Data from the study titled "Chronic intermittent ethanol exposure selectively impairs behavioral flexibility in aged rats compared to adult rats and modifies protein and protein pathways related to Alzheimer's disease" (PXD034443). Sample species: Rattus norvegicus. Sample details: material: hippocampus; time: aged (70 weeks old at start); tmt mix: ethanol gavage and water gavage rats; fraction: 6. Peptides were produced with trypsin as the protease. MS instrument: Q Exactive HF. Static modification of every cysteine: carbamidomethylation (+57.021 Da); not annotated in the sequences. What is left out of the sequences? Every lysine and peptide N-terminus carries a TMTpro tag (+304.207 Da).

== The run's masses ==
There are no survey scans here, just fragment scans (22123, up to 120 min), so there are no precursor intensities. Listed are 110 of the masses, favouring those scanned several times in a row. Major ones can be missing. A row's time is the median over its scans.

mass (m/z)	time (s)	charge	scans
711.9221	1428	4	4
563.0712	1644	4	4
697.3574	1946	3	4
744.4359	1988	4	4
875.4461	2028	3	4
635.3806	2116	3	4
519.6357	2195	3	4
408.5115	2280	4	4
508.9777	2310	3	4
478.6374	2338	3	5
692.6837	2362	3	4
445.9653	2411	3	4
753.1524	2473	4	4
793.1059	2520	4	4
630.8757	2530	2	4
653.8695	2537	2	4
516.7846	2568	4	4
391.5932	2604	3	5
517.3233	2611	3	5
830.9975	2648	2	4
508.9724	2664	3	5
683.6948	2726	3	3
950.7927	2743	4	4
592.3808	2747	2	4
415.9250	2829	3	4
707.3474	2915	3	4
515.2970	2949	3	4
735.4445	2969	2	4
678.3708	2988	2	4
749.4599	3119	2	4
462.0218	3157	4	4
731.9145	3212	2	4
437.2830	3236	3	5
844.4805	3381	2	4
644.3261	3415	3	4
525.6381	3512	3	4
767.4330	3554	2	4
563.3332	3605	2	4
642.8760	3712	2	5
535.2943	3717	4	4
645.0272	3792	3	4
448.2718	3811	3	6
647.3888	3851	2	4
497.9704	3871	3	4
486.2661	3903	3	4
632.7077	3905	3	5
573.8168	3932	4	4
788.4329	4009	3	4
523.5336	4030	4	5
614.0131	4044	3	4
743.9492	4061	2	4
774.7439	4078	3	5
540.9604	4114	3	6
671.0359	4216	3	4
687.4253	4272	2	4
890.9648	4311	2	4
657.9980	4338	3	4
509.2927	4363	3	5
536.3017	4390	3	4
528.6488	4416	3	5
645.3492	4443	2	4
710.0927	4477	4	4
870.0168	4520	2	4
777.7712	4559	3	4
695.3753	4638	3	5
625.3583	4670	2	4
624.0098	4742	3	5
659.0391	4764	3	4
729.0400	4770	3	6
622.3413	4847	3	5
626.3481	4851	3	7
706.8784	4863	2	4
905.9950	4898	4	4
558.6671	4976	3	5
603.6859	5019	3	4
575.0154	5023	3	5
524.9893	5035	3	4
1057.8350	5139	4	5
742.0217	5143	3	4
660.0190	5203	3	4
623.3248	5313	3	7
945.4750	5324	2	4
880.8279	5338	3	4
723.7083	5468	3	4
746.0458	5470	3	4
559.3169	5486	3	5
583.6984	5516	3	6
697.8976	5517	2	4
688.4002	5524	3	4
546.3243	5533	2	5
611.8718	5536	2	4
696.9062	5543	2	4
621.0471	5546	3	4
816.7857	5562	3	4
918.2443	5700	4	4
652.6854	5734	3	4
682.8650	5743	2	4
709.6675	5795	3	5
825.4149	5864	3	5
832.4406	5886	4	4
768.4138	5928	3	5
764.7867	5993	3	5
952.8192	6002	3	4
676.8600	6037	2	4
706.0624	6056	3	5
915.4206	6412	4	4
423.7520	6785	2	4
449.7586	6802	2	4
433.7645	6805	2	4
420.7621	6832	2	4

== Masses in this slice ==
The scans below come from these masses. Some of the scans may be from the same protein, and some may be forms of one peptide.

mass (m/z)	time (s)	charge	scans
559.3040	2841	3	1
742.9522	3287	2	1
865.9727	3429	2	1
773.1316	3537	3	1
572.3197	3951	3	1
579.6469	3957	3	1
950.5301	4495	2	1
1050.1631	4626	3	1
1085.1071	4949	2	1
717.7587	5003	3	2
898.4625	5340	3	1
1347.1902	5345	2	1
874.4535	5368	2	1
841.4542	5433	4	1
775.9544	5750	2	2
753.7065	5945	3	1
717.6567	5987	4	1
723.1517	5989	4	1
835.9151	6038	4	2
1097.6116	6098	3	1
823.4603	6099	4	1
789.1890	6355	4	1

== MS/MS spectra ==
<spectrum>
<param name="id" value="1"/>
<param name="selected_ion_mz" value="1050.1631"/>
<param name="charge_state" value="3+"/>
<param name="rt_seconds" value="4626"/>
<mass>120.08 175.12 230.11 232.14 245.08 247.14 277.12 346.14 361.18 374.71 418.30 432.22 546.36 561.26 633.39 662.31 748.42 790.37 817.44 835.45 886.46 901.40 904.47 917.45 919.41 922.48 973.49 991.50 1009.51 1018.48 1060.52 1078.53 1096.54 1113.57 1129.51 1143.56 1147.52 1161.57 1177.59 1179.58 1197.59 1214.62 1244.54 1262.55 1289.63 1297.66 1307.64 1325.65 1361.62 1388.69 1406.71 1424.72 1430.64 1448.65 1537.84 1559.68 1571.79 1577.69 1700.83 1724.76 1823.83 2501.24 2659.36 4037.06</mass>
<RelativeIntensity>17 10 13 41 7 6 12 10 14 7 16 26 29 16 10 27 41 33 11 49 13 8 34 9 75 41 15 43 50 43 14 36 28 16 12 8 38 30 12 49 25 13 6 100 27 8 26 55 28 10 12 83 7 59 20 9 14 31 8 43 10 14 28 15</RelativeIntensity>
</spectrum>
Matches:
1. LQSDSSSSTQVFESVDEVEQTEAEGR [0.99]
From: RUN and TBC1 domain containing 2 (Predicted) (Rutbc2_predicted, A6J237)
Marked peaks: 1262.55 = y11; 1424.72 = b11; 919.41 = y8; 1448.65 = y13; 1325.65 = b10; 1009.51 = b7; 835.45 = b5; 1179.58 = b9-H2O; 1724.76 = y15; 991.50 = b7-H2O; 1018.48 = y9; 232.14 = y2; 748.42 = b4; 922.48 = b6; 1147.52 = y10; 1078.53 = b8-H2O; 904.47 = b6-H2O; 790.37 = y7; 1577.69 = y14; 546.36 = b2; 1096.54 = b8; 1361.62 = y12; 662.31 = y6; 1307.64 = b10-H2O; 432.22 = y4; 1197.59 = b9; 120.08 = immonium F; 418.30 = b1; 561.26 = y5; 361.18 = y3; 1571.79 = b12; 230.11 = internal TQ; 1406.71 = b11-H2O; 277.12 = internal FE; 1129.51 = y10-H2O; 817.44 = b5-H2O; 175.12 = y1; 1823.83 = y16; 633.39 = b3; 1559.68 = y14-H2O; 1700.83 = b13; 1297.66 = a10; 901.40 = y8-H2O; 1430.64 = y13-H2O; 245.08 = internal DE; 247.14 = internal VF; 1244.54 = y11-H2O

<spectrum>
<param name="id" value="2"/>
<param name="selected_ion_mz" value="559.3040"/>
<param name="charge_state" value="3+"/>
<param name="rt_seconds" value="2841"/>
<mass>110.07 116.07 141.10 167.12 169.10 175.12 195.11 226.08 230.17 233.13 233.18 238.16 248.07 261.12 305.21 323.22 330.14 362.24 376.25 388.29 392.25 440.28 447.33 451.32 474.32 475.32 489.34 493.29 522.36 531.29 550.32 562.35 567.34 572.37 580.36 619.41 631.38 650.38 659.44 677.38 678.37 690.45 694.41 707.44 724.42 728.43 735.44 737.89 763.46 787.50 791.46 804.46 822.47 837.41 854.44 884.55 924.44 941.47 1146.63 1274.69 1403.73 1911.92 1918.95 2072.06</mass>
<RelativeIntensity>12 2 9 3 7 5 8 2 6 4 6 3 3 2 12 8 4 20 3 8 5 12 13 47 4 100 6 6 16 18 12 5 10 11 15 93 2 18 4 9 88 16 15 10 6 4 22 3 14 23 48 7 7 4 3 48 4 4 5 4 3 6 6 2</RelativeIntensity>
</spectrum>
Matches:
1. GLPYSCNEK [0.99]
From: G-rich sequence factor 1 (Grsf1, A0A8I6G4I5)
Marked peaks: 475.32 = b2; 451.32 = y1; 735.44 = b4; 362.24 = b1; 580.36 = y2; 694.41 = y3; 447.33 = a2; 305.21 = cleaved tag; 572.37 = b3; 707.44 = a4; 677.38 = y3-NH3; 822.47 = b5; 804.46 = b5-H2O; 562.35 = y2-H2O; 837.41 = y4-NH3; 924.44 = y5-NH3; 941.47 = y5; 854.44 = y4

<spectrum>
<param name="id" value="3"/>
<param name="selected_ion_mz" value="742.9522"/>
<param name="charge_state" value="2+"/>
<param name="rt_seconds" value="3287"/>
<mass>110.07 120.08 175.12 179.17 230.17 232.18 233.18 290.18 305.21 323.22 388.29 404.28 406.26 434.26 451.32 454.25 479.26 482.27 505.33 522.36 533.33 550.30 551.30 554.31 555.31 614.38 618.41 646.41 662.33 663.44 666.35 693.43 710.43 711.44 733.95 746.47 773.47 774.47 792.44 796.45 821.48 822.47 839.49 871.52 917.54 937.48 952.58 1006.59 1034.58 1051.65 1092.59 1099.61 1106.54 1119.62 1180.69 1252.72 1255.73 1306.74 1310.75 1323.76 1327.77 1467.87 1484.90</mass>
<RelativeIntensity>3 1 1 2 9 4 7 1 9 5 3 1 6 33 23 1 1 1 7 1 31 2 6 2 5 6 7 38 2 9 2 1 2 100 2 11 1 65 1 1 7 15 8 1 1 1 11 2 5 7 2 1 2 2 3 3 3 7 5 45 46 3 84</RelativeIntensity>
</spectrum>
Matches:
1. EVLQPYK [0.99]
From: Glutaredoxin-like protein (C18h5orf63, A0ABK0L350)
Marked peaks: 711.44 = y3; 1484.90 = prec; 774.47 = b4; 646.41 = b3; 434.26 = b1; 533.33 = b2; 451.32 = y1; 822.47 = y4-NH3; 746.47 = a4; 952.58 = y5; 305.21 = cleaved tag; 839.49 = y4; 1051.65 = y6; 821.48 = y4-H2O; 505.33 = a2; 618.41 = a3; 614.38 = y2; 406.26 = a1; 1034.58 = b6; 1006.59 = a6; 733.95 = prec-H2O++; 871.52 = b5; 693.43 = y3-H2O

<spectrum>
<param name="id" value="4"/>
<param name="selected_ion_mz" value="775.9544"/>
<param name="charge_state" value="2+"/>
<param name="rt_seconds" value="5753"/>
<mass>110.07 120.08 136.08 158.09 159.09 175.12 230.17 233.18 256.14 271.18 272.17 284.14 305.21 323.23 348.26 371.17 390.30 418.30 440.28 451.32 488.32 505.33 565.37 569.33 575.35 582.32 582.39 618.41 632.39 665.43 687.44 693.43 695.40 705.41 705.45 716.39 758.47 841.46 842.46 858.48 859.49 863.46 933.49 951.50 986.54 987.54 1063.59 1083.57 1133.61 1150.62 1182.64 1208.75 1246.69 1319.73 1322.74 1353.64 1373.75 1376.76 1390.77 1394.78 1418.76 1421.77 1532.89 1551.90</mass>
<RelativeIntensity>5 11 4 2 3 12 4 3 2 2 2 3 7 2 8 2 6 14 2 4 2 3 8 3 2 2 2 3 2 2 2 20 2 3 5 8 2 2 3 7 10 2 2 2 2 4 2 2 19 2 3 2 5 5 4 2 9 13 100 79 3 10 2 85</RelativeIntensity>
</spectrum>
Matches:
1. LFQPWSSLLR [0.99]
From: E3 ubiquitin-protein ligase CBL (Cbl, A0A8I6G3R2)
Marked peaks: 693.43 = b3; 1133.61 = y9; 418.30 = b1; 175.12 = y1; 120.08 = immonium F; 565.37 = b2; 305.21 = cleaved tag; 858.48 = y7; 390.30 = a1; 159.09 = immonium W; 665.43 = a3; 841.46 = y7-NH3; 1150.62 = b7; 371.17 = internal PWS; 575.35 = y5; 986.54 = y8; 1063.59 = b6; 488.32 = y4; 271.18 = y2-NH3; 158.09 = y1-NH3

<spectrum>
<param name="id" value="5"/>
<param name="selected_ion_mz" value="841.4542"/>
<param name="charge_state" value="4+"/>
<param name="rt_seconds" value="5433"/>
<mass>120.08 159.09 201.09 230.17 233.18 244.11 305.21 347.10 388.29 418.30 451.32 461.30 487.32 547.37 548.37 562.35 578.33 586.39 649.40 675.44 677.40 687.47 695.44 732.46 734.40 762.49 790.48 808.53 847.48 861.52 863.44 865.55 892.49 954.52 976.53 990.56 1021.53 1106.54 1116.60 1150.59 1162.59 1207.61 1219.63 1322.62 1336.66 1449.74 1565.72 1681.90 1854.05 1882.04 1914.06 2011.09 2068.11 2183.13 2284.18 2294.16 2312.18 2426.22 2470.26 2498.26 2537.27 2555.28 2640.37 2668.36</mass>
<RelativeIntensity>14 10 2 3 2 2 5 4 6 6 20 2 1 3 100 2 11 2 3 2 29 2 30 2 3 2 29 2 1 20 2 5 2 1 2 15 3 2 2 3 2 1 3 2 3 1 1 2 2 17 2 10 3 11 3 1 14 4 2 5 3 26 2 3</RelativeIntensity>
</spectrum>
Matches:
1. LCVIAECGELKEGDEWGIFPK [0.99]
From: Peptidyl-prolyl cis-trans isomerase D (Ppid, Q6DGG0)
Marked peaks: 548.37 = y2; 695.44 = y3; 790.48 = b4; 677.40 = b3; 2555.28 = b17; 451.32 = y1; 861.52 = b5; 1882.04 = b11; 990.56 = b6; 2312.18 = b15; 120.08 = immonium F; 2183.13 = b14; 578.33 = b2; 159.09 = immonium W; 2011.09 = b12; 418.30 = b1; 305.21 = cleaved tag; 865.55 = y5; 2498.26 = b16; 347.10 = internal ECG; 1336.66 = b9; 2668.36 = b18; 2537.27 = b17-H2O; 2068.11 = b13; 1150.59 = b7; 649.40 = a3; 2284.18 = a15; 734.40 = internal KEGD; 732.46 = internal GELK; 1854.05 = a11; 762.49 = a4; 201.09 = internal AE; 244.11 = internal WG; 1914.06 = y11; 808.53 = y4; 2470.26 = a16; 562.35 = internal KE; 675.44 = internal ELK; 2640.37 = a18; 1681.90 = prec++; 1207.61 = b8; 2294.16 = b15-H2O; 1449.74 = b10

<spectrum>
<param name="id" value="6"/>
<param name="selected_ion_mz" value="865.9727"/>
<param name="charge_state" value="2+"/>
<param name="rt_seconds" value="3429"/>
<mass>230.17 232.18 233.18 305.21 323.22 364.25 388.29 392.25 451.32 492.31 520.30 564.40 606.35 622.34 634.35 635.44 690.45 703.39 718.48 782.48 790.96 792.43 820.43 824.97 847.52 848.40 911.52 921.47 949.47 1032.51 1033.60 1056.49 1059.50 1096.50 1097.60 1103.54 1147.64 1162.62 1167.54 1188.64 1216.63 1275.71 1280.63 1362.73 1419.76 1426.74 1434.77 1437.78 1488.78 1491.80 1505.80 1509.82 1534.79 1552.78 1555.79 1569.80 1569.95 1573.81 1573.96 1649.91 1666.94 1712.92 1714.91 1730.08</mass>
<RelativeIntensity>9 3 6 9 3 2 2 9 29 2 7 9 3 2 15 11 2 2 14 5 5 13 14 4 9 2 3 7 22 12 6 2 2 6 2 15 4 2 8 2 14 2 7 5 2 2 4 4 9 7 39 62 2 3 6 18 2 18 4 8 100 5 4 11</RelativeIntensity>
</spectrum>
Matches:
1. SQNWEM(ox)AIK [0.99]
From: Peptidyl-prolyl cis-trans isomerase D (Ppid, Q6DGG0)
Marked peaks: 451.32 = y1; 949.47 = b5; 634.35 = b3; 1103.54 = b7-CH4SO; 718.48 = y4-CH4SO; 820.43 = b4; 1216.63 = b8-CH4SO; 792.43 = a4; 1032.51 = b6-CH4SO; 635.44 = y3; 564.40 = y2; 305.21 = cleaved tag; 392.25 = b1; 847.52 = y5-CH4SO; 1167.54 = b7; 1280.63 = b8; 520.30 = b2; 921.47 = a5; 1033.60 = y6-CH4SO; 1096.50 = b6; 782.48 = y4; 1147.64 = y7-CH4SO; 911.52 = y5; 606.35 = a3; 1275.71 = y8-CH4SO; 1097.60 = y6; 492.31 = a2; 364.25 = a1

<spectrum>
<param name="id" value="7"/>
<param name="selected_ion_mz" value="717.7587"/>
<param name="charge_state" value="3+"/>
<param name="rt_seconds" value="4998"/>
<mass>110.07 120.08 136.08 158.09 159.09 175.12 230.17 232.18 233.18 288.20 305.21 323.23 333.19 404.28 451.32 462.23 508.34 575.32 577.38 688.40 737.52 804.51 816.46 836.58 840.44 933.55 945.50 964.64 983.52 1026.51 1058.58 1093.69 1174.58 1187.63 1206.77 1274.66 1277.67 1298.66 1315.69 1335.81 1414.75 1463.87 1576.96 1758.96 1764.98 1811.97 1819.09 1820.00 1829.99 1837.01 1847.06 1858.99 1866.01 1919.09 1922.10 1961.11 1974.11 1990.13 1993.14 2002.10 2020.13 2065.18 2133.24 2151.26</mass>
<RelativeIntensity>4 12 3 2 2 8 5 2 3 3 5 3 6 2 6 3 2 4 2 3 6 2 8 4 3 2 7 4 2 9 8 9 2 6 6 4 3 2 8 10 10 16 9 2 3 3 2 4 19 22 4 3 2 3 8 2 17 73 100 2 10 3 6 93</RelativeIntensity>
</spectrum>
Matches:
1. KVQELEQLIESAR [0.99]
From: RUN and TBC1 domain containing 2 (Predicted) (Rutbc2_predicted, A6J237)
Marked peaks: 2151.26 = prec; 1463.87 = b7; 1414.75 = y12; 1335.81 = b6; 1576.96 = b8; 1093.69 = b4; 1058.58 = y9; 1315.69 = y11; 816.46 = y7; 175.12 = y1; 945.50 = y8; 1187.63 = y10; 1206.77 = b5; 333.19 = y3; 737.52 = b1; 305.21 = cleaved tag; 964.64 = b3; 836.58 = b2; 575.32 = y5; 462.23 = y4; 688.40 = y6; 1298.66 = y11-NH3; 158.09 = y1-NH3; 1819.09 = b10

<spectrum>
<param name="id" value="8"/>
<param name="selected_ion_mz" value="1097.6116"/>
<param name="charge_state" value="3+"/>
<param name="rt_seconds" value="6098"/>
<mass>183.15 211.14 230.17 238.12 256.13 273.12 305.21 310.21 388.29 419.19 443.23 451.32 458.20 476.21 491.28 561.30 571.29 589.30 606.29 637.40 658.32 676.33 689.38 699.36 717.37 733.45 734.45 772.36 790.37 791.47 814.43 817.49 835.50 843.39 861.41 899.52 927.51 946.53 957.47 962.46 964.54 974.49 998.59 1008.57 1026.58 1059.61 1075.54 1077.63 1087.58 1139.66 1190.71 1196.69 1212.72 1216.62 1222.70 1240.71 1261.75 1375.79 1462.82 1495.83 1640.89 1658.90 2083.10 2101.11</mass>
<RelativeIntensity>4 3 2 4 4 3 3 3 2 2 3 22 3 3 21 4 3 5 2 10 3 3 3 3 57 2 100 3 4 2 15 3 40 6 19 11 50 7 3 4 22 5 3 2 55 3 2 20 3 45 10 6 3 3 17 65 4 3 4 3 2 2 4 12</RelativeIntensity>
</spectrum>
Matches:
1. GEPEPIVLTPGTYGLSNALLETPWK [0.99]
From: Transport and golgi organization 2 homolog (Tango2, A0A8I6G5G3)
Marked peaks: 734.45 = y3; 1240.71 = b9; 717.37 = b4; 1026.58 = b7; 927.51 = b6; 1139.66 = b8; 835.50 = y4; 964.54 = y5; 451.32 = y1; 491.28 = b2; 1077.63 = y6; 1222.70 = b9-H2O; 814.43 = b5; 2101.11 = b18; 899.52 = a6; 1190.71 = y7; 637.40 = y2; 946.53 = y5-H2O; 589.30 = internal PGTYGL; 2083.10 = b18-H2O; 238.12 = internal TPG-H2O; 183.15 = internal PI-CO; 1261.75 = y8; 256.13 = internal TPG; 1462.82 = y10; 998.59 = a7; 476.21 = internal PGTYG; 310.21 = internal PIV; 699.36 = b4-H2O; 689.38 = a4; 817.49 = y4-H2O; 1495.83 = b12; 273.12 = internal SNA; 305.21 = cleaved tag; 1059.61 = y6-H2O; 1375.79 = y9; 1212.72 = a9; 211.14 = internal PI; 1640.89 = b13-H2O; 1008.57 = b7-H2O; 1658.90 = b13; 419.19 = internal PGTY

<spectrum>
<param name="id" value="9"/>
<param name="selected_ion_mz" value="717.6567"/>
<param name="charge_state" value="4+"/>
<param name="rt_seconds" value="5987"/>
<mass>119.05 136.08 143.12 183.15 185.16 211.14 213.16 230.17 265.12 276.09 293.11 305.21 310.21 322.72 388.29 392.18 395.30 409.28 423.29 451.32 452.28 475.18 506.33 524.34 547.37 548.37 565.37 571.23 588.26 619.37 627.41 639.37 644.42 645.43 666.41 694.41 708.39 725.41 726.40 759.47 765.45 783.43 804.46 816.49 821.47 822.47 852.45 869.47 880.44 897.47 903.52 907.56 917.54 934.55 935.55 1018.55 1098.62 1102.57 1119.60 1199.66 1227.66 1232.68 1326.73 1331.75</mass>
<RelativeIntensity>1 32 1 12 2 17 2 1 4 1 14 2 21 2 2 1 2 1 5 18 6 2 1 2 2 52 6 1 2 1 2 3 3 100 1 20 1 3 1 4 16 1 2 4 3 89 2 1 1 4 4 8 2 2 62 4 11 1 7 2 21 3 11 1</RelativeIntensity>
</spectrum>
Matches:
1. FLEAGIYEVPIVITDSGNPPK [0.99]
From: Cadherin-2 (Cdh2, Q9Z1Y3)
Marked peaks: 645.43 = y3; 822.47 = b5; 935.55 = b6; 548.37 = y2; 136.08 = immonium Y; 1227.66 = b8; 310.21 = internal VPI; 694.41 = b3; 451.32 = y1; 211.14 = internal PI; 765.45 = b4; 293.11 = internal YE; 183.15 = internal PI-CO; 1326.73 = b9; 1098.62 = b7; 907.56 = a6; 1119.60 = y8; 452.28 = b1; 565.37 = b2; 423.29 = internal PIVI; 903.52 = y6; 1018.55 = y7; 265.12 = internal YE-CO; 816.49 = y5; 759.47 = y4; 1232.68 = y9; 639.37 = internal PIVITD; 627.41 = y3-H2O; 524.34 = internal PIVIT; 917.54 = b6-H2O; 213.16 = internal IV; 804.46 = b5-H2O; 305.21 = cleaved tag; 185.16 = internal IV-CO; 1199.66 = y20-H2O++; 1102.57 = y8-NH3; 666.41 = a3; 392.18 = internal YEV; 409.28 = internal VPIV; 1331.75 = y10

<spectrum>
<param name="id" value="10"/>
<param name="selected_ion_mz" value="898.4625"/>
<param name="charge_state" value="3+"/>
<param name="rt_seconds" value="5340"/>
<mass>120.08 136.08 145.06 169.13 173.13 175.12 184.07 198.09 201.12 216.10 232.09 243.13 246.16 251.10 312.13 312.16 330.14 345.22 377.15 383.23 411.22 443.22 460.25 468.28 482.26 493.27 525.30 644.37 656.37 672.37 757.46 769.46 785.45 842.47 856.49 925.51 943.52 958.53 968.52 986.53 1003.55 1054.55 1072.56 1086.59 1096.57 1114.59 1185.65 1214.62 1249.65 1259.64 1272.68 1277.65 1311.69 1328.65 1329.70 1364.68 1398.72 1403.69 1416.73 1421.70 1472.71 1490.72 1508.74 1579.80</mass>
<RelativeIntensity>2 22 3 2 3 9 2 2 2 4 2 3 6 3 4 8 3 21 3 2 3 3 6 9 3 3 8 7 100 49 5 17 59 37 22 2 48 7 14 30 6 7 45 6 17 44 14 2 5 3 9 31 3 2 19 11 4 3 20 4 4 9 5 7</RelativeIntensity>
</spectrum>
Matches:
1. YGFLGGSQYSGSLESSIPVDVAR [0.99]
From: TBC1 domain family, member 10b (Predicted) (Tbc1d10b, A6I9M3)
Marked peaks: 656.37 = y6; 785.45 = b4; 672.37 = b3; 943.52 = y9; 1072.56 = y10; 1114.59 = b8; 842.47 = b5; 1277.65 = b9; 986.53 = b7; 136.08 = immonium Y; 856.49 = y8; 345.22 = y3; 1416.73 = y14; 1329.70 = y13; 769.46 = y7; 1096.57 = b8-H2O; 1185.65 = y11; 968.52 = b7-H2O; 1364.68 = b10; 1490.72 = b12-H2O; 175.12 = y1; 468.28 = b1; 1272.68 = y12; 312.16 = internal PVD; 525.30 = b2; 958.53 = a7; 1579.80 = y15; 1054.55 = y10-H2O; 644.37 = a3; 1086.59 = a8; 460.25 = y4; 246.16 = y2; 1508.74 = b12; 1249.65 = a9; 757.46 = a4; 216.10 = internal SQ; 1421.70 = b11; 1398.72 = y14-H2O; 411.22 = internal PVDV; 1403.69 = b11-H2O; 243.13 = internal LE; 145.06 = internal GS; 251.10 = internal YS; 330.14 = internal GGSQ; 443.22 = y4-NH3; 1259.64 = b9-H2O; 1311.69 = y13-H2O; 173.13 = internal SL-CO; 482.26 = internal PVDVA; 198.09 = internal SQ-H2O; 120.08 = immonium F; 232.09 = internal SGS; 925.51 = y9-H2O; 201.12 = internal SL

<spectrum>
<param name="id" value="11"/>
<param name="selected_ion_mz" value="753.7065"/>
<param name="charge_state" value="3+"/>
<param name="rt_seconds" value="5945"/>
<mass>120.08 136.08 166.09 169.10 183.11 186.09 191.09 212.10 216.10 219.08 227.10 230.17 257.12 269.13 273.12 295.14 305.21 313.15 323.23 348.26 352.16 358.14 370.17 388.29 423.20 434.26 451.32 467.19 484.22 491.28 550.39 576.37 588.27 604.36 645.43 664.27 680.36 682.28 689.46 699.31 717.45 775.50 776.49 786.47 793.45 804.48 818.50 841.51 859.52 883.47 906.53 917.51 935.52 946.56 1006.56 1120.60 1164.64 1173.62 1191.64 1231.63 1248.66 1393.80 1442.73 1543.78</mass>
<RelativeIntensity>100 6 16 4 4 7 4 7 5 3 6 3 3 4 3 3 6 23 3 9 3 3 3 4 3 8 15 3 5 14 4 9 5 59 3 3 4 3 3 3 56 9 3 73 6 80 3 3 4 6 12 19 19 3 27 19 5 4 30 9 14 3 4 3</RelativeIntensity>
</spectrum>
Matches:
1. EGLLSMANAGPNTNGSQFF [0.99]
From: Peptidyl-prolyl cis-trans isomerase D (Ppid, Q6DGG0)
Marked peaks: 120.08 = immonium F; 804.48 = b5; 786.47 = b5-H2O; 604.36 = b3; 717.45 = b4; 1191.64 = b9; 1006.56 = b7; 313.15 = y2; 1120.60 = b8; 935.52 = b6; 917.51 = b6-H2O; 166.09 = y1; 491.28 = b2; 1248.66 = b10; 1231.63 = b10-NH3; 576.37 = a3; 434.26 = b1; 212.10 = internal PN; 186.09 = internal AN; 305.21 = cleaved tag; 216.10 = internal NT; 484.22 = internal PNTNG; 1173.62 = b9-H2O; 269.13 = internal GPN; 1442.73 = b12-NH3; 191.09 = internal SM-CO; 423.20 = y3-H2O; 370.17 = internal GPNT; 689.46 = a4; 682.28 = y6-NH3; 273.12 = internal TNG; 699.31 = y6; 257.12 = internal ANA; 1543.78 = b13-NH3; 219.08 = internal SM

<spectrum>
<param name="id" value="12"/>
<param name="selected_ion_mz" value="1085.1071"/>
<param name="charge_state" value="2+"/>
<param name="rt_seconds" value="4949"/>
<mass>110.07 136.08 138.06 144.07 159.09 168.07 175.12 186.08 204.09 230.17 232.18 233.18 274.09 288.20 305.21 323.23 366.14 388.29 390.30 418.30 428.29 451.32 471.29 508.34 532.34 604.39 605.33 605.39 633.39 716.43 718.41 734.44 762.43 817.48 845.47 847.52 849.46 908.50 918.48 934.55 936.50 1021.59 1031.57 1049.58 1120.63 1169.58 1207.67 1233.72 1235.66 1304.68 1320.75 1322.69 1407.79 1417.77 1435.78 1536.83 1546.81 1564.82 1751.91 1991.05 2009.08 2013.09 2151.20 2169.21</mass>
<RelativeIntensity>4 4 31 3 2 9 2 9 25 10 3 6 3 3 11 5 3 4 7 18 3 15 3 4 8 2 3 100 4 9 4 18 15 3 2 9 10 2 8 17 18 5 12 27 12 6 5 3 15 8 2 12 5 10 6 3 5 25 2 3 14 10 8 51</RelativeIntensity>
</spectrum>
Matches:
1. INTESSLWSLEPGK [0.99]
From: NudC domain containing 3 (Nudcd3, A0A8I6A4I4)
Marked peaks: 605.39 = y3; 2169.21 = prec; 1049.58 = b7; 1564.82 = b11; 734.44 = y4; 936.50 = b6; 418.30 = b1; 934.55 = y6; 1235.66 = b8; 451.32 = y1; 762.43 = b4; 1322.69 = b9; 1120.63 = y7; 1031.57 = b7-H2O; 305.21 = cleaved tag; 1417.77 = b10-H2O; 849.46 = b5; 716.43 = y4-H2O; 847.52 = y5; 532.34 = b2; 918.48 = b6-H2O; 1304.68 = b9-H2O; 390.30 = a1; 1435.78 = b10; 1207.67 = a8; 1021.59 = a7; 1407.79 = y10; 1546.81 = b11-H2O; 633.39 = b3; 508.34 = y2; 1536.83 = y11; 1233.72 = y8; 159.09 = immonium W; 1751.91 = y13; 908.50 = a6; 1320.75 = y9

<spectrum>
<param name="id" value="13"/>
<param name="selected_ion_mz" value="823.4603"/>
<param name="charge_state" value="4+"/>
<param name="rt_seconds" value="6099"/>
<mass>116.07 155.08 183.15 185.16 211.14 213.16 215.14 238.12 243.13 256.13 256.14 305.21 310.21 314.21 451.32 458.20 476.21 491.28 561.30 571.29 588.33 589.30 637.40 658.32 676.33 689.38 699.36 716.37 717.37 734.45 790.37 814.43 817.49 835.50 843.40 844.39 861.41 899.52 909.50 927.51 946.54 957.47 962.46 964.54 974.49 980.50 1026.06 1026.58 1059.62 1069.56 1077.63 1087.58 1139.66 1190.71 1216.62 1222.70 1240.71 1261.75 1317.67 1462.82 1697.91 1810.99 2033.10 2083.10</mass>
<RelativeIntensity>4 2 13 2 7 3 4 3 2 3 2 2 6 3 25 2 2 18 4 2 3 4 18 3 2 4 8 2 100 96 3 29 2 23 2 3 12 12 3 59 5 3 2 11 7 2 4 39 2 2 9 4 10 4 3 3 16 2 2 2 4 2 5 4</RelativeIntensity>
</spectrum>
Same neutral mass as scan 8, at another charge and at about the same time. The peaks in common include scan 8's y2, y3, y4, y5, y6, y7, y8 and y10.
Matches:
1. GEPEPIVLTPGTYGLSNALLETPWK [0.99]
From: Transport and golgi organization 2 homolog (Tango2, A0A8I6G5G3)
Marked peaks: 717.37 = b4; 734.45 = y3; 927.51 = b6; 1026.58 = b7; 814.43 = b5; 451.32 = y1; 835.50 = y4; 491.28 = b2; 637.40 = y2; 1240.71 = b9; 183.15 = internal PI-CO; 899.52 = a6; 964.54 = y5; 1139.66 = b8; 1077.63 = y6; 699.36 = b4-H2O; 211.14 = internal PI; 310.21 = internal PIV; 2033.10 = y16-H2O; 946.54 = y5-H2O; 689.38 = a4; 589.30 = internal PGTYGL; 1697.91 = b14-H2O; 2083.10 = b18-H2O; 1190.71 = y7; 215.14 = internal LT; 1026.06 = y16++; 256.13 = internal TPG; 238.12 = internal TPG-H2O; 909.50 = b6-H2O; 588.33 = b3; 314.21 = internal VLT; 1222.70 = b9-H2O; 213.16 = internal IV; 1059.62 = y6-H2O; 817.49 = y4-H2O; 305.21 = cleaved tag; 243.13 = internal LE; 476.21 = internal PGTYG; 185.16 = internal IV-CO; 1261.75 = y8; 1462.82 = y10; 155.08 = internal PG; 1810.99 = b15-H2O

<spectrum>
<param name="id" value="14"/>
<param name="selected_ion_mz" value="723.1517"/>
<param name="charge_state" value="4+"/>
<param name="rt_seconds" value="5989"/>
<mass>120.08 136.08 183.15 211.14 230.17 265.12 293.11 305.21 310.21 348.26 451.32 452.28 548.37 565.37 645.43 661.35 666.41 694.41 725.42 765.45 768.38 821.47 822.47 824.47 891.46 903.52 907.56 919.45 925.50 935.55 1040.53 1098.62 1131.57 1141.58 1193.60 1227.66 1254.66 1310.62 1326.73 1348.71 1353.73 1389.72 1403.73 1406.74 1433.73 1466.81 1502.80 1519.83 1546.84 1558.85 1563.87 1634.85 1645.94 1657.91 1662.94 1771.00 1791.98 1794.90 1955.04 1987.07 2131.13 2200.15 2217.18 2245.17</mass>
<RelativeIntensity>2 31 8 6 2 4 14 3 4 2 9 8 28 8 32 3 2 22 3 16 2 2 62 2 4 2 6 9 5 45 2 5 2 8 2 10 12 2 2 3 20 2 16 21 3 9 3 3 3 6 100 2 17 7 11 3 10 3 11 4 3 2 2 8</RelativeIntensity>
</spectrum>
Compared with scan 9, the neutral mass is about 21.98 Da heavier. The peaks in common include scan 9's b6, b7, b8, b9, y1, y2, y3 and y6. Shifted by that mass: scan 9's y7 to 1040.53, y8 to 1141.58, y9 to 1254.66, y10 to 1353.73.
Matches:
1. FLEAGIYEVPIVITDSGNPPK with a sodium ion in place of a proton (+21.982 Da); the site is not settled [0.90]
From: Cadherin-2 (Cdh2, Q9Z1Y3)
Marked peaks: 1563.87 = y12; 822.47 = b5; 935.55 = b6; 645.43 = y3; 136.08 = immonium Y; 548.37 = y2; 694.41 = b3; 1353.73 = y10; 765.45 = b4; 293.11 = internal YE; 1254.66 = y9; 1662.94 = y13; 1955.04 = y15; 1227.66 = b8; 1791.98 = y14; 1466.81 = y11; 451.32 = y1; 1141.58 = y8; 2245.17 = b18; 565.37 = b2; 183.15 = internal PI-CO; 452.28 = b1; 907.56 = a6; 211.14 = internal PI; 1098.62 = b7; 310.21 = internal VPI; 265.12 = internal YE-CO; 1987.07 = b15; 1546.84 = y12-NH3; 2131.13 = b17; 305.21 = cleaved tag; 661.35 = internal PIVITD(na); 2217.18 = a18; 903.52 = y6; 1326.73 = b9; 1040.53 = y7; 120.08 = immonium F; 666.41 = a3

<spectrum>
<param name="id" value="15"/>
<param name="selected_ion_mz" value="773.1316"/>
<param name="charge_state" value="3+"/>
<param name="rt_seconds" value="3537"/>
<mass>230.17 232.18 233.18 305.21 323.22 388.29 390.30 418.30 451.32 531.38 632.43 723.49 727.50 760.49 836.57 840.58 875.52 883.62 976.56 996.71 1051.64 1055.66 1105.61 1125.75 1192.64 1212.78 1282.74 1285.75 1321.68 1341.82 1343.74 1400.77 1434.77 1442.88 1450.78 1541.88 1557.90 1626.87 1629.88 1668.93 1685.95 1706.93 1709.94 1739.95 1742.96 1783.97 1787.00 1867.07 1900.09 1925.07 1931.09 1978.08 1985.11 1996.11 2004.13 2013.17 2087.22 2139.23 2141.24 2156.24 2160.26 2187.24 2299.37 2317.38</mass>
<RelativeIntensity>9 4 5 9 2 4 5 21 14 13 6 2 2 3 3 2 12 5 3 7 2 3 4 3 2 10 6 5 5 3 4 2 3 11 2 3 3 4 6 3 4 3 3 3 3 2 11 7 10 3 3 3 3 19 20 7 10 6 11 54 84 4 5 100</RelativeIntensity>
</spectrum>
Matches:
1. LITQDTESELKK [0.99]
From: Signal transducer and activator of transcription 5A (Stat5a, Q62771) (or a close relative)
Marked peaks: 2317.38 = prec; 418.30 = b1; 451.32 = y1; 531.38 = b2; 875.52 = b5; 1787.00 = y10; 1442.88 = y7; 1900.09 = y11; 1212.78 = y5; 305.21 = cleaved tag; 1867.07 = b11; 996.71 = y3; 632.43 = b3; 390.30 = a1; 883.62 = y2; 1321.68 = b9; 1105.61 = b7; 1685.95 = y9; 760.49 = b4; 1434.77 = b10; 1341.82 = y6; 1668.93 = y9-NH3; 1557.90 = y8; 1125.75 = y4; 976.56 = b6; 1192.64 = b8

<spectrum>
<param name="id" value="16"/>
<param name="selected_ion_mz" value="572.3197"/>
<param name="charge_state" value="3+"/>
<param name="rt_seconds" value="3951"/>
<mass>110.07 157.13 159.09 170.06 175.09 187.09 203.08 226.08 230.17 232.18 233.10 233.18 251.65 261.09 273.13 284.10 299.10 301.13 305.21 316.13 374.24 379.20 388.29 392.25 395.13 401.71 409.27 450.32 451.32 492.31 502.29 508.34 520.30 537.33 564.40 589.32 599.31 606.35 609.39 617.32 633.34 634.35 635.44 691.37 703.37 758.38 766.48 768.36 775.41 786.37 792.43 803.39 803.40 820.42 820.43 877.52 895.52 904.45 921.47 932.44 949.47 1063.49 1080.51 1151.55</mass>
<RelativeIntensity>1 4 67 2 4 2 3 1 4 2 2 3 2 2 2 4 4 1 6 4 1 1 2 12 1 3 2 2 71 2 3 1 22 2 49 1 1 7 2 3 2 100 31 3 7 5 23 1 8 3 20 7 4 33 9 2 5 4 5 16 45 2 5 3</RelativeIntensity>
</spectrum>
Relative to scan 6, this peptide measures about 15.99 Da lighter. Recurring here: scan 6's b1, b2, b3, b4, b5, y1, y2 and y3. Moved by the same mass: scan 6's b6 to 1080.51, b7 to 1151.55, y4 to 766.48, y5 to 895.52.
Matches:
1. SQNWEMAIK [0.99]
From: Peptidyl-prolyl cis-trans isomerase D (Ppid, Q6DGG0)
Marked peaks: 634.35 = b3; 451.32 = y1; 159.09 = immonium W; 564.40 = y2; 949.47 = b5; 635.44 = y3; 766.48 = y4; 520.30 = b2; 792.43 = a4; 932.44 = b5-NH3; 392.25 = b1; 820.43 = b4; 606.35 = a3; 305.21 = cleaved tag; 921.47 = a5; 895.52 = y5; 1080.51 = b6; 803.40 = b4-NH3; 316.13 = internal WE; 175.09 = internal MA-CO; 203.08 = internal MA; 1151.55 = b7; 617.32 = b3-NH3; 502.29 = b2-H2O; 877.52 = y5-H2O; 1063.49 = b6-NH3; 273.13 = internal NW-CO; 492.31 = a2; 233.10 = internal EM-CO; 261.09 = internal EM; 589.32 = y7-H2O++; 301.13 = internal NW

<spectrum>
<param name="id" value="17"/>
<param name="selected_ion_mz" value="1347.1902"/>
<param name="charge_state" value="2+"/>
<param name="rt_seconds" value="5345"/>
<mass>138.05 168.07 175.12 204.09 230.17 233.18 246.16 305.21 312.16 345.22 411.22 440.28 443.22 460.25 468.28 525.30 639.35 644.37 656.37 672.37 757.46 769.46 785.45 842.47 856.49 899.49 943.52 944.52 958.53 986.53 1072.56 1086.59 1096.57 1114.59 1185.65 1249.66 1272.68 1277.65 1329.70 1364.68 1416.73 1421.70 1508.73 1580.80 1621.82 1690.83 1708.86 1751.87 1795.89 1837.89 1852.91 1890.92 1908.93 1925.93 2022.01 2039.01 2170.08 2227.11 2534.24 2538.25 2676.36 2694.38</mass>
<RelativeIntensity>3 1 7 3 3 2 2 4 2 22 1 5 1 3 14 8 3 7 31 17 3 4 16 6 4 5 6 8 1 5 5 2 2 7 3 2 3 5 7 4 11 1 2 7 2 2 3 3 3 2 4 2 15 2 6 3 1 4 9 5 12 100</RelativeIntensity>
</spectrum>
The same neutral mass as scan 10, at another charge and at about the same time. The peaks in common include that scan's y7, y8, y9, y10, y11, y12, y13 and y14.
Matches:
1. YGFLGGSQYSGSLESSIPVDVAR [0.99]
From: TBC1 domain family, member 10b (Predicted) (Tbc1d10b, A6I9M3)
Marked peaks: 656.37 = y6; 345.22 = y3; 672.37 = b3; 785.45 = b4; 1908.93 = y19; 468.28 = b1; 1416.73 = y14; 525.30 = b2; 644.37 = a3; 1329.70 = y13; 175.12 = y1; 1114.59 = b8; 842.47 = b5; 2022.01 = y20; 943.52 = y9; 1277.65 = b9; 440.28 = a1; 986.53 = b7; 1072.56 = y10; 899.49 = b6; 305.21 = cleaved tag; 769.46 = y7; 1364.68 = b10; 856.49 = y8; 639.35 = y6-NH3; 1185.65 = y11; 460.25 = y4; 1272.68 = y12; 757.46 = a4; 1249.66 = a9; 1508.73 = b12; 312.16 = internal PVD; 1621.82 = b13; 246.16 = y2; 1096.57 = b8-H2O; 1086.59 = a8; 1690.83 = y16-NH3; 1837.89 = b15; 1890.92 = y19-H2O; 1421.70 = b11; 411.22 = internal PVDV; 443.22 = y4-NH3; 958.53 = a7

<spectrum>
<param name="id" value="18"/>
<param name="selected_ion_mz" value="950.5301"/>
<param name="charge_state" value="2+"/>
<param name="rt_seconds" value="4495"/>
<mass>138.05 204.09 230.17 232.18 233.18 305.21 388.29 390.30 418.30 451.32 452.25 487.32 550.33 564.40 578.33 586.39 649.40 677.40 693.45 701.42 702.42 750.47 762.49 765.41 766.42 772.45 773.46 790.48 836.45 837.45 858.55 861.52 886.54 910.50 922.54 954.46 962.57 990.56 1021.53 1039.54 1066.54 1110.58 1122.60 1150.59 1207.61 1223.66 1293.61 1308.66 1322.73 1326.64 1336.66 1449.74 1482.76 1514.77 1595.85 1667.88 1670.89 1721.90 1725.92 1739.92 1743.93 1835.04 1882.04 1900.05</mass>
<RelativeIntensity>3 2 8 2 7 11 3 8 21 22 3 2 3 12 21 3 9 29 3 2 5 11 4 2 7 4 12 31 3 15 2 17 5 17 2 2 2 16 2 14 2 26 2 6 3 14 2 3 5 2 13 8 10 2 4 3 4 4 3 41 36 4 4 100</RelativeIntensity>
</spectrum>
Against scan 5, the neutral mass is about 1462.74 Da lighter. Recurring here: scan 5's b4, b5, b6, b7, b8, b9, b10 and y1.
Matches:
1. LCVIAECGELK [0.99]
From: Peptidyl-prolyl cis-trans isomerase D (Ppid, Q6DGG0)
Marked peaks: 1900.05 = prec; 790.48 = b4; 677.40 = b3; 1110.58 = y7; 451.32 = y1; 418.30 = b1; 578.33 = b2; 861.52 = b5; 910.50 = y5; 990.56 = b6; 1223.66 = y8; 1039.54 = y6; 1336.66 = b9; 564.40 = y2; 750.47 = y4; 305.21 = cleaved tag; 1482.76 = y10; 649.40 = a3; 390.30 = a1; 1449.74 = b10; 1150.59 = b7; 1322.73 = y9; 762.49 = a4; 550.33 = a2; 693.45 = y3; 1207.61 = b8; 1308.66 = a9; 1021.53 = y6-H2O; 1122.60 = a7; 962.57 = a6

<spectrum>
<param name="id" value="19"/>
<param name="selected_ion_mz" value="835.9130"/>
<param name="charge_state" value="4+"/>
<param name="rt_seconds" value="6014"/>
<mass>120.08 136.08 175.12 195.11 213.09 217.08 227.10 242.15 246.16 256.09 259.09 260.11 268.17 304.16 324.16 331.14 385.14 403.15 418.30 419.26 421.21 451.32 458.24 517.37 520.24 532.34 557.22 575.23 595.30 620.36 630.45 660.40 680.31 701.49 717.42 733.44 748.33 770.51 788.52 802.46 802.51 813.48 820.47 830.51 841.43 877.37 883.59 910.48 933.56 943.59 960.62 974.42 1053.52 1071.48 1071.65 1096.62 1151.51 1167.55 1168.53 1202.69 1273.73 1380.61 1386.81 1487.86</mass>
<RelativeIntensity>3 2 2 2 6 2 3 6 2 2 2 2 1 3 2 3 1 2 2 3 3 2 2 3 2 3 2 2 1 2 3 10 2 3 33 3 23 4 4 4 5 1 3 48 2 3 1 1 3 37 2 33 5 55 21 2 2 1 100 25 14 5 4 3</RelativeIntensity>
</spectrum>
Matches:
1. NLQGLLQMAITAGSEEPDPPPEPMSEER [0.99]
From: Hsp70-binding protein 1 (Hspbp1, Q6IMX7)
Marked peaks: 1168.53 = y10; 1071.48 = y9; 830.51 = b5; 943.59 = b6; 717.42 = b4; 974.42 = y8; 1202.69 = b8; 748.33 = y6; 1071.65 = b7; 1273.73 = b9; 660.40 = b3; 242.15 = internal LQ; 213.09 = internal PD; 1380.61 = y12; 802.51 = a5; 1386.81 = b10; 532.34 = b2; 304.16 = y2; 1487.86 = b11; 877.37 = y7; 419.26 = b1; 331.14 = internal QMA; 421.21 = internal PPPE; 227.10 = internal EP; 259.09 = internal EE; 175.12 = y1; 195.11 = internal PP; 260.11 = internal QM; 1151.51 = y10-NH3; 324.16 = internal PPE; 403.15 = internal GSEE; 520.24 = y4; 217.08 = internal SE; 813.48 = b5-NH3

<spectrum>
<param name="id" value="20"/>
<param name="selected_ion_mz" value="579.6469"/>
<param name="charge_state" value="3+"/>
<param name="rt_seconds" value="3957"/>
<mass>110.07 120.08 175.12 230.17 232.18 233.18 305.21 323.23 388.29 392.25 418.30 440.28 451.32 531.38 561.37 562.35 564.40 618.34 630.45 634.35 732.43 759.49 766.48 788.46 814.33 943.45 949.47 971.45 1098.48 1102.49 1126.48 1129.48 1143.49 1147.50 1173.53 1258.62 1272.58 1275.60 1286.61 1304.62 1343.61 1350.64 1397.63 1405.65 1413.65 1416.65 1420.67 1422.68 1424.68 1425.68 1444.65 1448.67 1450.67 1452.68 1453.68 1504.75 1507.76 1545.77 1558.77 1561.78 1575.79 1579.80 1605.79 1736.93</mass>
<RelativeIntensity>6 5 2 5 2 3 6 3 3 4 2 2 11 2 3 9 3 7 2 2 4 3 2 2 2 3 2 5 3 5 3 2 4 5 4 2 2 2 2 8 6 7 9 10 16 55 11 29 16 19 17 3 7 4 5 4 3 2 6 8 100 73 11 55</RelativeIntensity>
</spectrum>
Matches:
1. SQNWEMAIK, carrying a sodium ion in place of a proton (+21.982 Da) at an undetermined site [0.40]
2. another sequence or form [0.60]
From: Peptidyl-prolyl cis-trans isomerase D (Ppid, Q6DGG0), if the peptide is right
Marked peaks: 1736.93 = prec; 451.32 = y1; 305.21 = cleaved tag; 971.45 = b5; 1102.49 = b6; 1173.53 = b7; 392.25 = b1; 564.40 = y2; 943.45 = a5; 1286.61 = b8; 1258.62 = a8; 634.35 = b3; 766.48 = y4

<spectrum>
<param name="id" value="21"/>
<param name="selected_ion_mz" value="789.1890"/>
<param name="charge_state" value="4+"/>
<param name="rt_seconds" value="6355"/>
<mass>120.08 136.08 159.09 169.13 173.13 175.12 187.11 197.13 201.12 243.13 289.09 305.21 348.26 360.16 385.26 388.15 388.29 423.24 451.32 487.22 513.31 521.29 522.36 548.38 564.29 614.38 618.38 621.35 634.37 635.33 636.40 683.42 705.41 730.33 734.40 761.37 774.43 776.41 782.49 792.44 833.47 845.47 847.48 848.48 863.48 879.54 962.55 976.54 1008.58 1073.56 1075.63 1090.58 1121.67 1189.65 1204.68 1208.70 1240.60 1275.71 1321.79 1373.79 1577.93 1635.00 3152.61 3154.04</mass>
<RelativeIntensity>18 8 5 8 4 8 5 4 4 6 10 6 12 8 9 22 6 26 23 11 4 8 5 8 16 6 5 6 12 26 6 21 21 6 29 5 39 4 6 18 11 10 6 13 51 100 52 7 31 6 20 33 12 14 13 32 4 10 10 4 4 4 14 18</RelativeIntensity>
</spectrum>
Matches:
1. SELASAVLEAVENNTLSIEPVGLQPIR [0.99]
From: Rab-3A-interacting protein (Rab3ip, Q62739)
Marked peaks: 879.54 = y8; 962.55 = b7; 863.48 = b6; 774.43 = b5-H2O; 1208.70 = y11; 1008.58 = y9; 683.42 = y6; 705.41 = b4; 1075.63 = b8; 792.44 = b5; 1204.68 = b9; 1121.67 = y10; 634.37 = b3; 1275.71 = b10; 1321.79 = y12; 845.47 = b6-H2O; 385.26 = y3; 521.29 = b2; 175.12 = y1; 169.13 = internal PV-CO; 243.13 = internal EL; 782.49 = y7; 305.21 = cleaved tag; 197.13 = internal PV; 513.31 = y4; 173.13 = internal LS-CO; 201.12 = internal LS

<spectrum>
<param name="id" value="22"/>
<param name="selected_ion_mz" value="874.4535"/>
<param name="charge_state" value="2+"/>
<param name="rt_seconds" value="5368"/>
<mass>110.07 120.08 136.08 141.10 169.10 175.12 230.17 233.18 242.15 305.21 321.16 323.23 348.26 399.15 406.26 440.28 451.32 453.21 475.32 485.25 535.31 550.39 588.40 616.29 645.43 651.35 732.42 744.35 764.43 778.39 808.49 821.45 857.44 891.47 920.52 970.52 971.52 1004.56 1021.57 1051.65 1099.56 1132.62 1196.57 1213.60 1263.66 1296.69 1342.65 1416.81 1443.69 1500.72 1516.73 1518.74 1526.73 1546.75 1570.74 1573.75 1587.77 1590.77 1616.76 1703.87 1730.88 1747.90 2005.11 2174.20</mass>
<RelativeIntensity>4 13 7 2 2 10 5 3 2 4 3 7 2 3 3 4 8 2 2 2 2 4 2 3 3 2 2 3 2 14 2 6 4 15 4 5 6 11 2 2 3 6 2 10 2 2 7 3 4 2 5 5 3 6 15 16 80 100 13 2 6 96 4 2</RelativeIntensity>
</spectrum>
Matches:
1. TENELLQMFYR [0.99]
From: Coronin (Coro2a, A0A0G2QC56)
Marked peaks: 1747.90 = prec; 891.47 = b5; 778.39 = b4; 120.08 = immonium F; 1004.56 = b6; 1213.60 = y9; 175.12 = y1; 136.08 = immonium Y; 1342.65 = y10; 1132.62 = b7; 970.52 = y7; 305.21 = cleaved tag; 857.44 = y6; 321.16 = y2-NH3; 1099.56 = y8; 616.29 = y4; 406.26 = b1; 744.35 = y5; 535.31 = b2; 1196.57 = y9-NH3; 485.25 = y3; 1263.66 = b8

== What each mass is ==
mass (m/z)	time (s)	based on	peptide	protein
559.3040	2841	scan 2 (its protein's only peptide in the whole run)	GLPYSCNEK	Grsf1 (rests on one peptide)
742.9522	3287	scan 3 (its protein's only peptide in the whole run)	EVLQPYK	C18h5orf63 (rests on one peptide)
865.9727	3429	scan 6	SQNWEM(ox)AIK	Ppid
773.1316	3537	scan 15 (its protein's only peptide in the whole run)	LITQDTESELKK	Stat5a (or a close relative) (rests on one peptide)
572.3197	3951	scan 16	SQNWEMAIK	Ppid
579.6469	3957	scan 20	SQNWEMAIK plus a sodium ion in place of a proton (+21.982 Da), site not determined (only a guess)	Ppid, if the peptide is right
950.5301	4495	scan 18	LCVIAECGELK	Ppid
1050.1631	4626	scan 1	LQSDSSSSTQVFESVDEVEQTEAEGR	RUN and TBC1 domain containing 2 (Predicted) (A6J237)
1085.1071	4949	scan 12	INTESSLWSLEPGK	Nudcd3
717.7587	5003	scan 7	KVQELEQLIESAR	RUN and TBC1 domain containing 2 (Predicted) (A6J237)
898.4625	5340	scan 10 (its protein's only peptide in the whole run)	YGFLGGSQYSGSLESSIPVDVAR	Tbc1d10b (rests on one peptide)
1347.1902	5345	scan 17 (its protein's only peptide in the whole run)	YGFLGGSQYSGSLESSIPVDVAR	Tbc1d10b (rests on one peptide)
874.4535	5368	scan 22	TENELLQMFYR	Coro2a
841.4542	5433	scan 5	LCVIAECGELKEGDEWGIFPK	Ppid
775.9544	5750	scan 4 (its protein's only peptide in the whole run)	LFQPWSSLLR	Cbl (rests on one peptide)
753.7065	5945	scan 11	EGLLSMANAGPNTNGSQFF	Ppid
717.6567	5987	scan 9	FLEAGIYEVPIVITDSGNPPK	Cdh2
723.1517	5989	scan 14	FLEAGIYEVPIVITDSGNPPK and a sodium ion in place of a proton (+21.982 Da), position not fixed by the fragments	Cdh2
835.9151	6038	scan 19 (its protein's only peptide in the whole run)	NLQGLLQMAITAGSEEPDPPPEPMSEER	Hspbp1 (rests on one peptide)
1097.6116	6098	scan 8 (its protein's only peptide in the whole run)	GEPEPIVLTPGTYGLSNALLETPWK	Tango2 (rests on one peptide)
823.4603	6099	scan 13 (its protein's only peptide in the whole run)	GEPEPIVLTPGTYGLSNALLETPWK	Tango2 (rests on one peptide)
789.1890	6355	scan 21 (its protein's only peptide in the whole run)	SELASAVLEAVENNTLSIEPVGLQPIR	Rab3ip (rests on one peptide)

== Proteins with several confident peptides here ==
- Scans 1 and 7: 2 peptides of RUN and TBC1 domain containing 2 (Predicted) (Rutbc2_predicted, A6J237). These scans cover residues 65-77 and 640-665 of its 923 residues.
- Scans 5, 6, 11, 16 and 18: 4 peptides of Peptidyl-prolyl cis-trans isomerase D (Ppid, Q6DGG0). These scans cover residues 115-133, 175-195 and 236-244 of its 370 residues. Scan 20 may belong here too.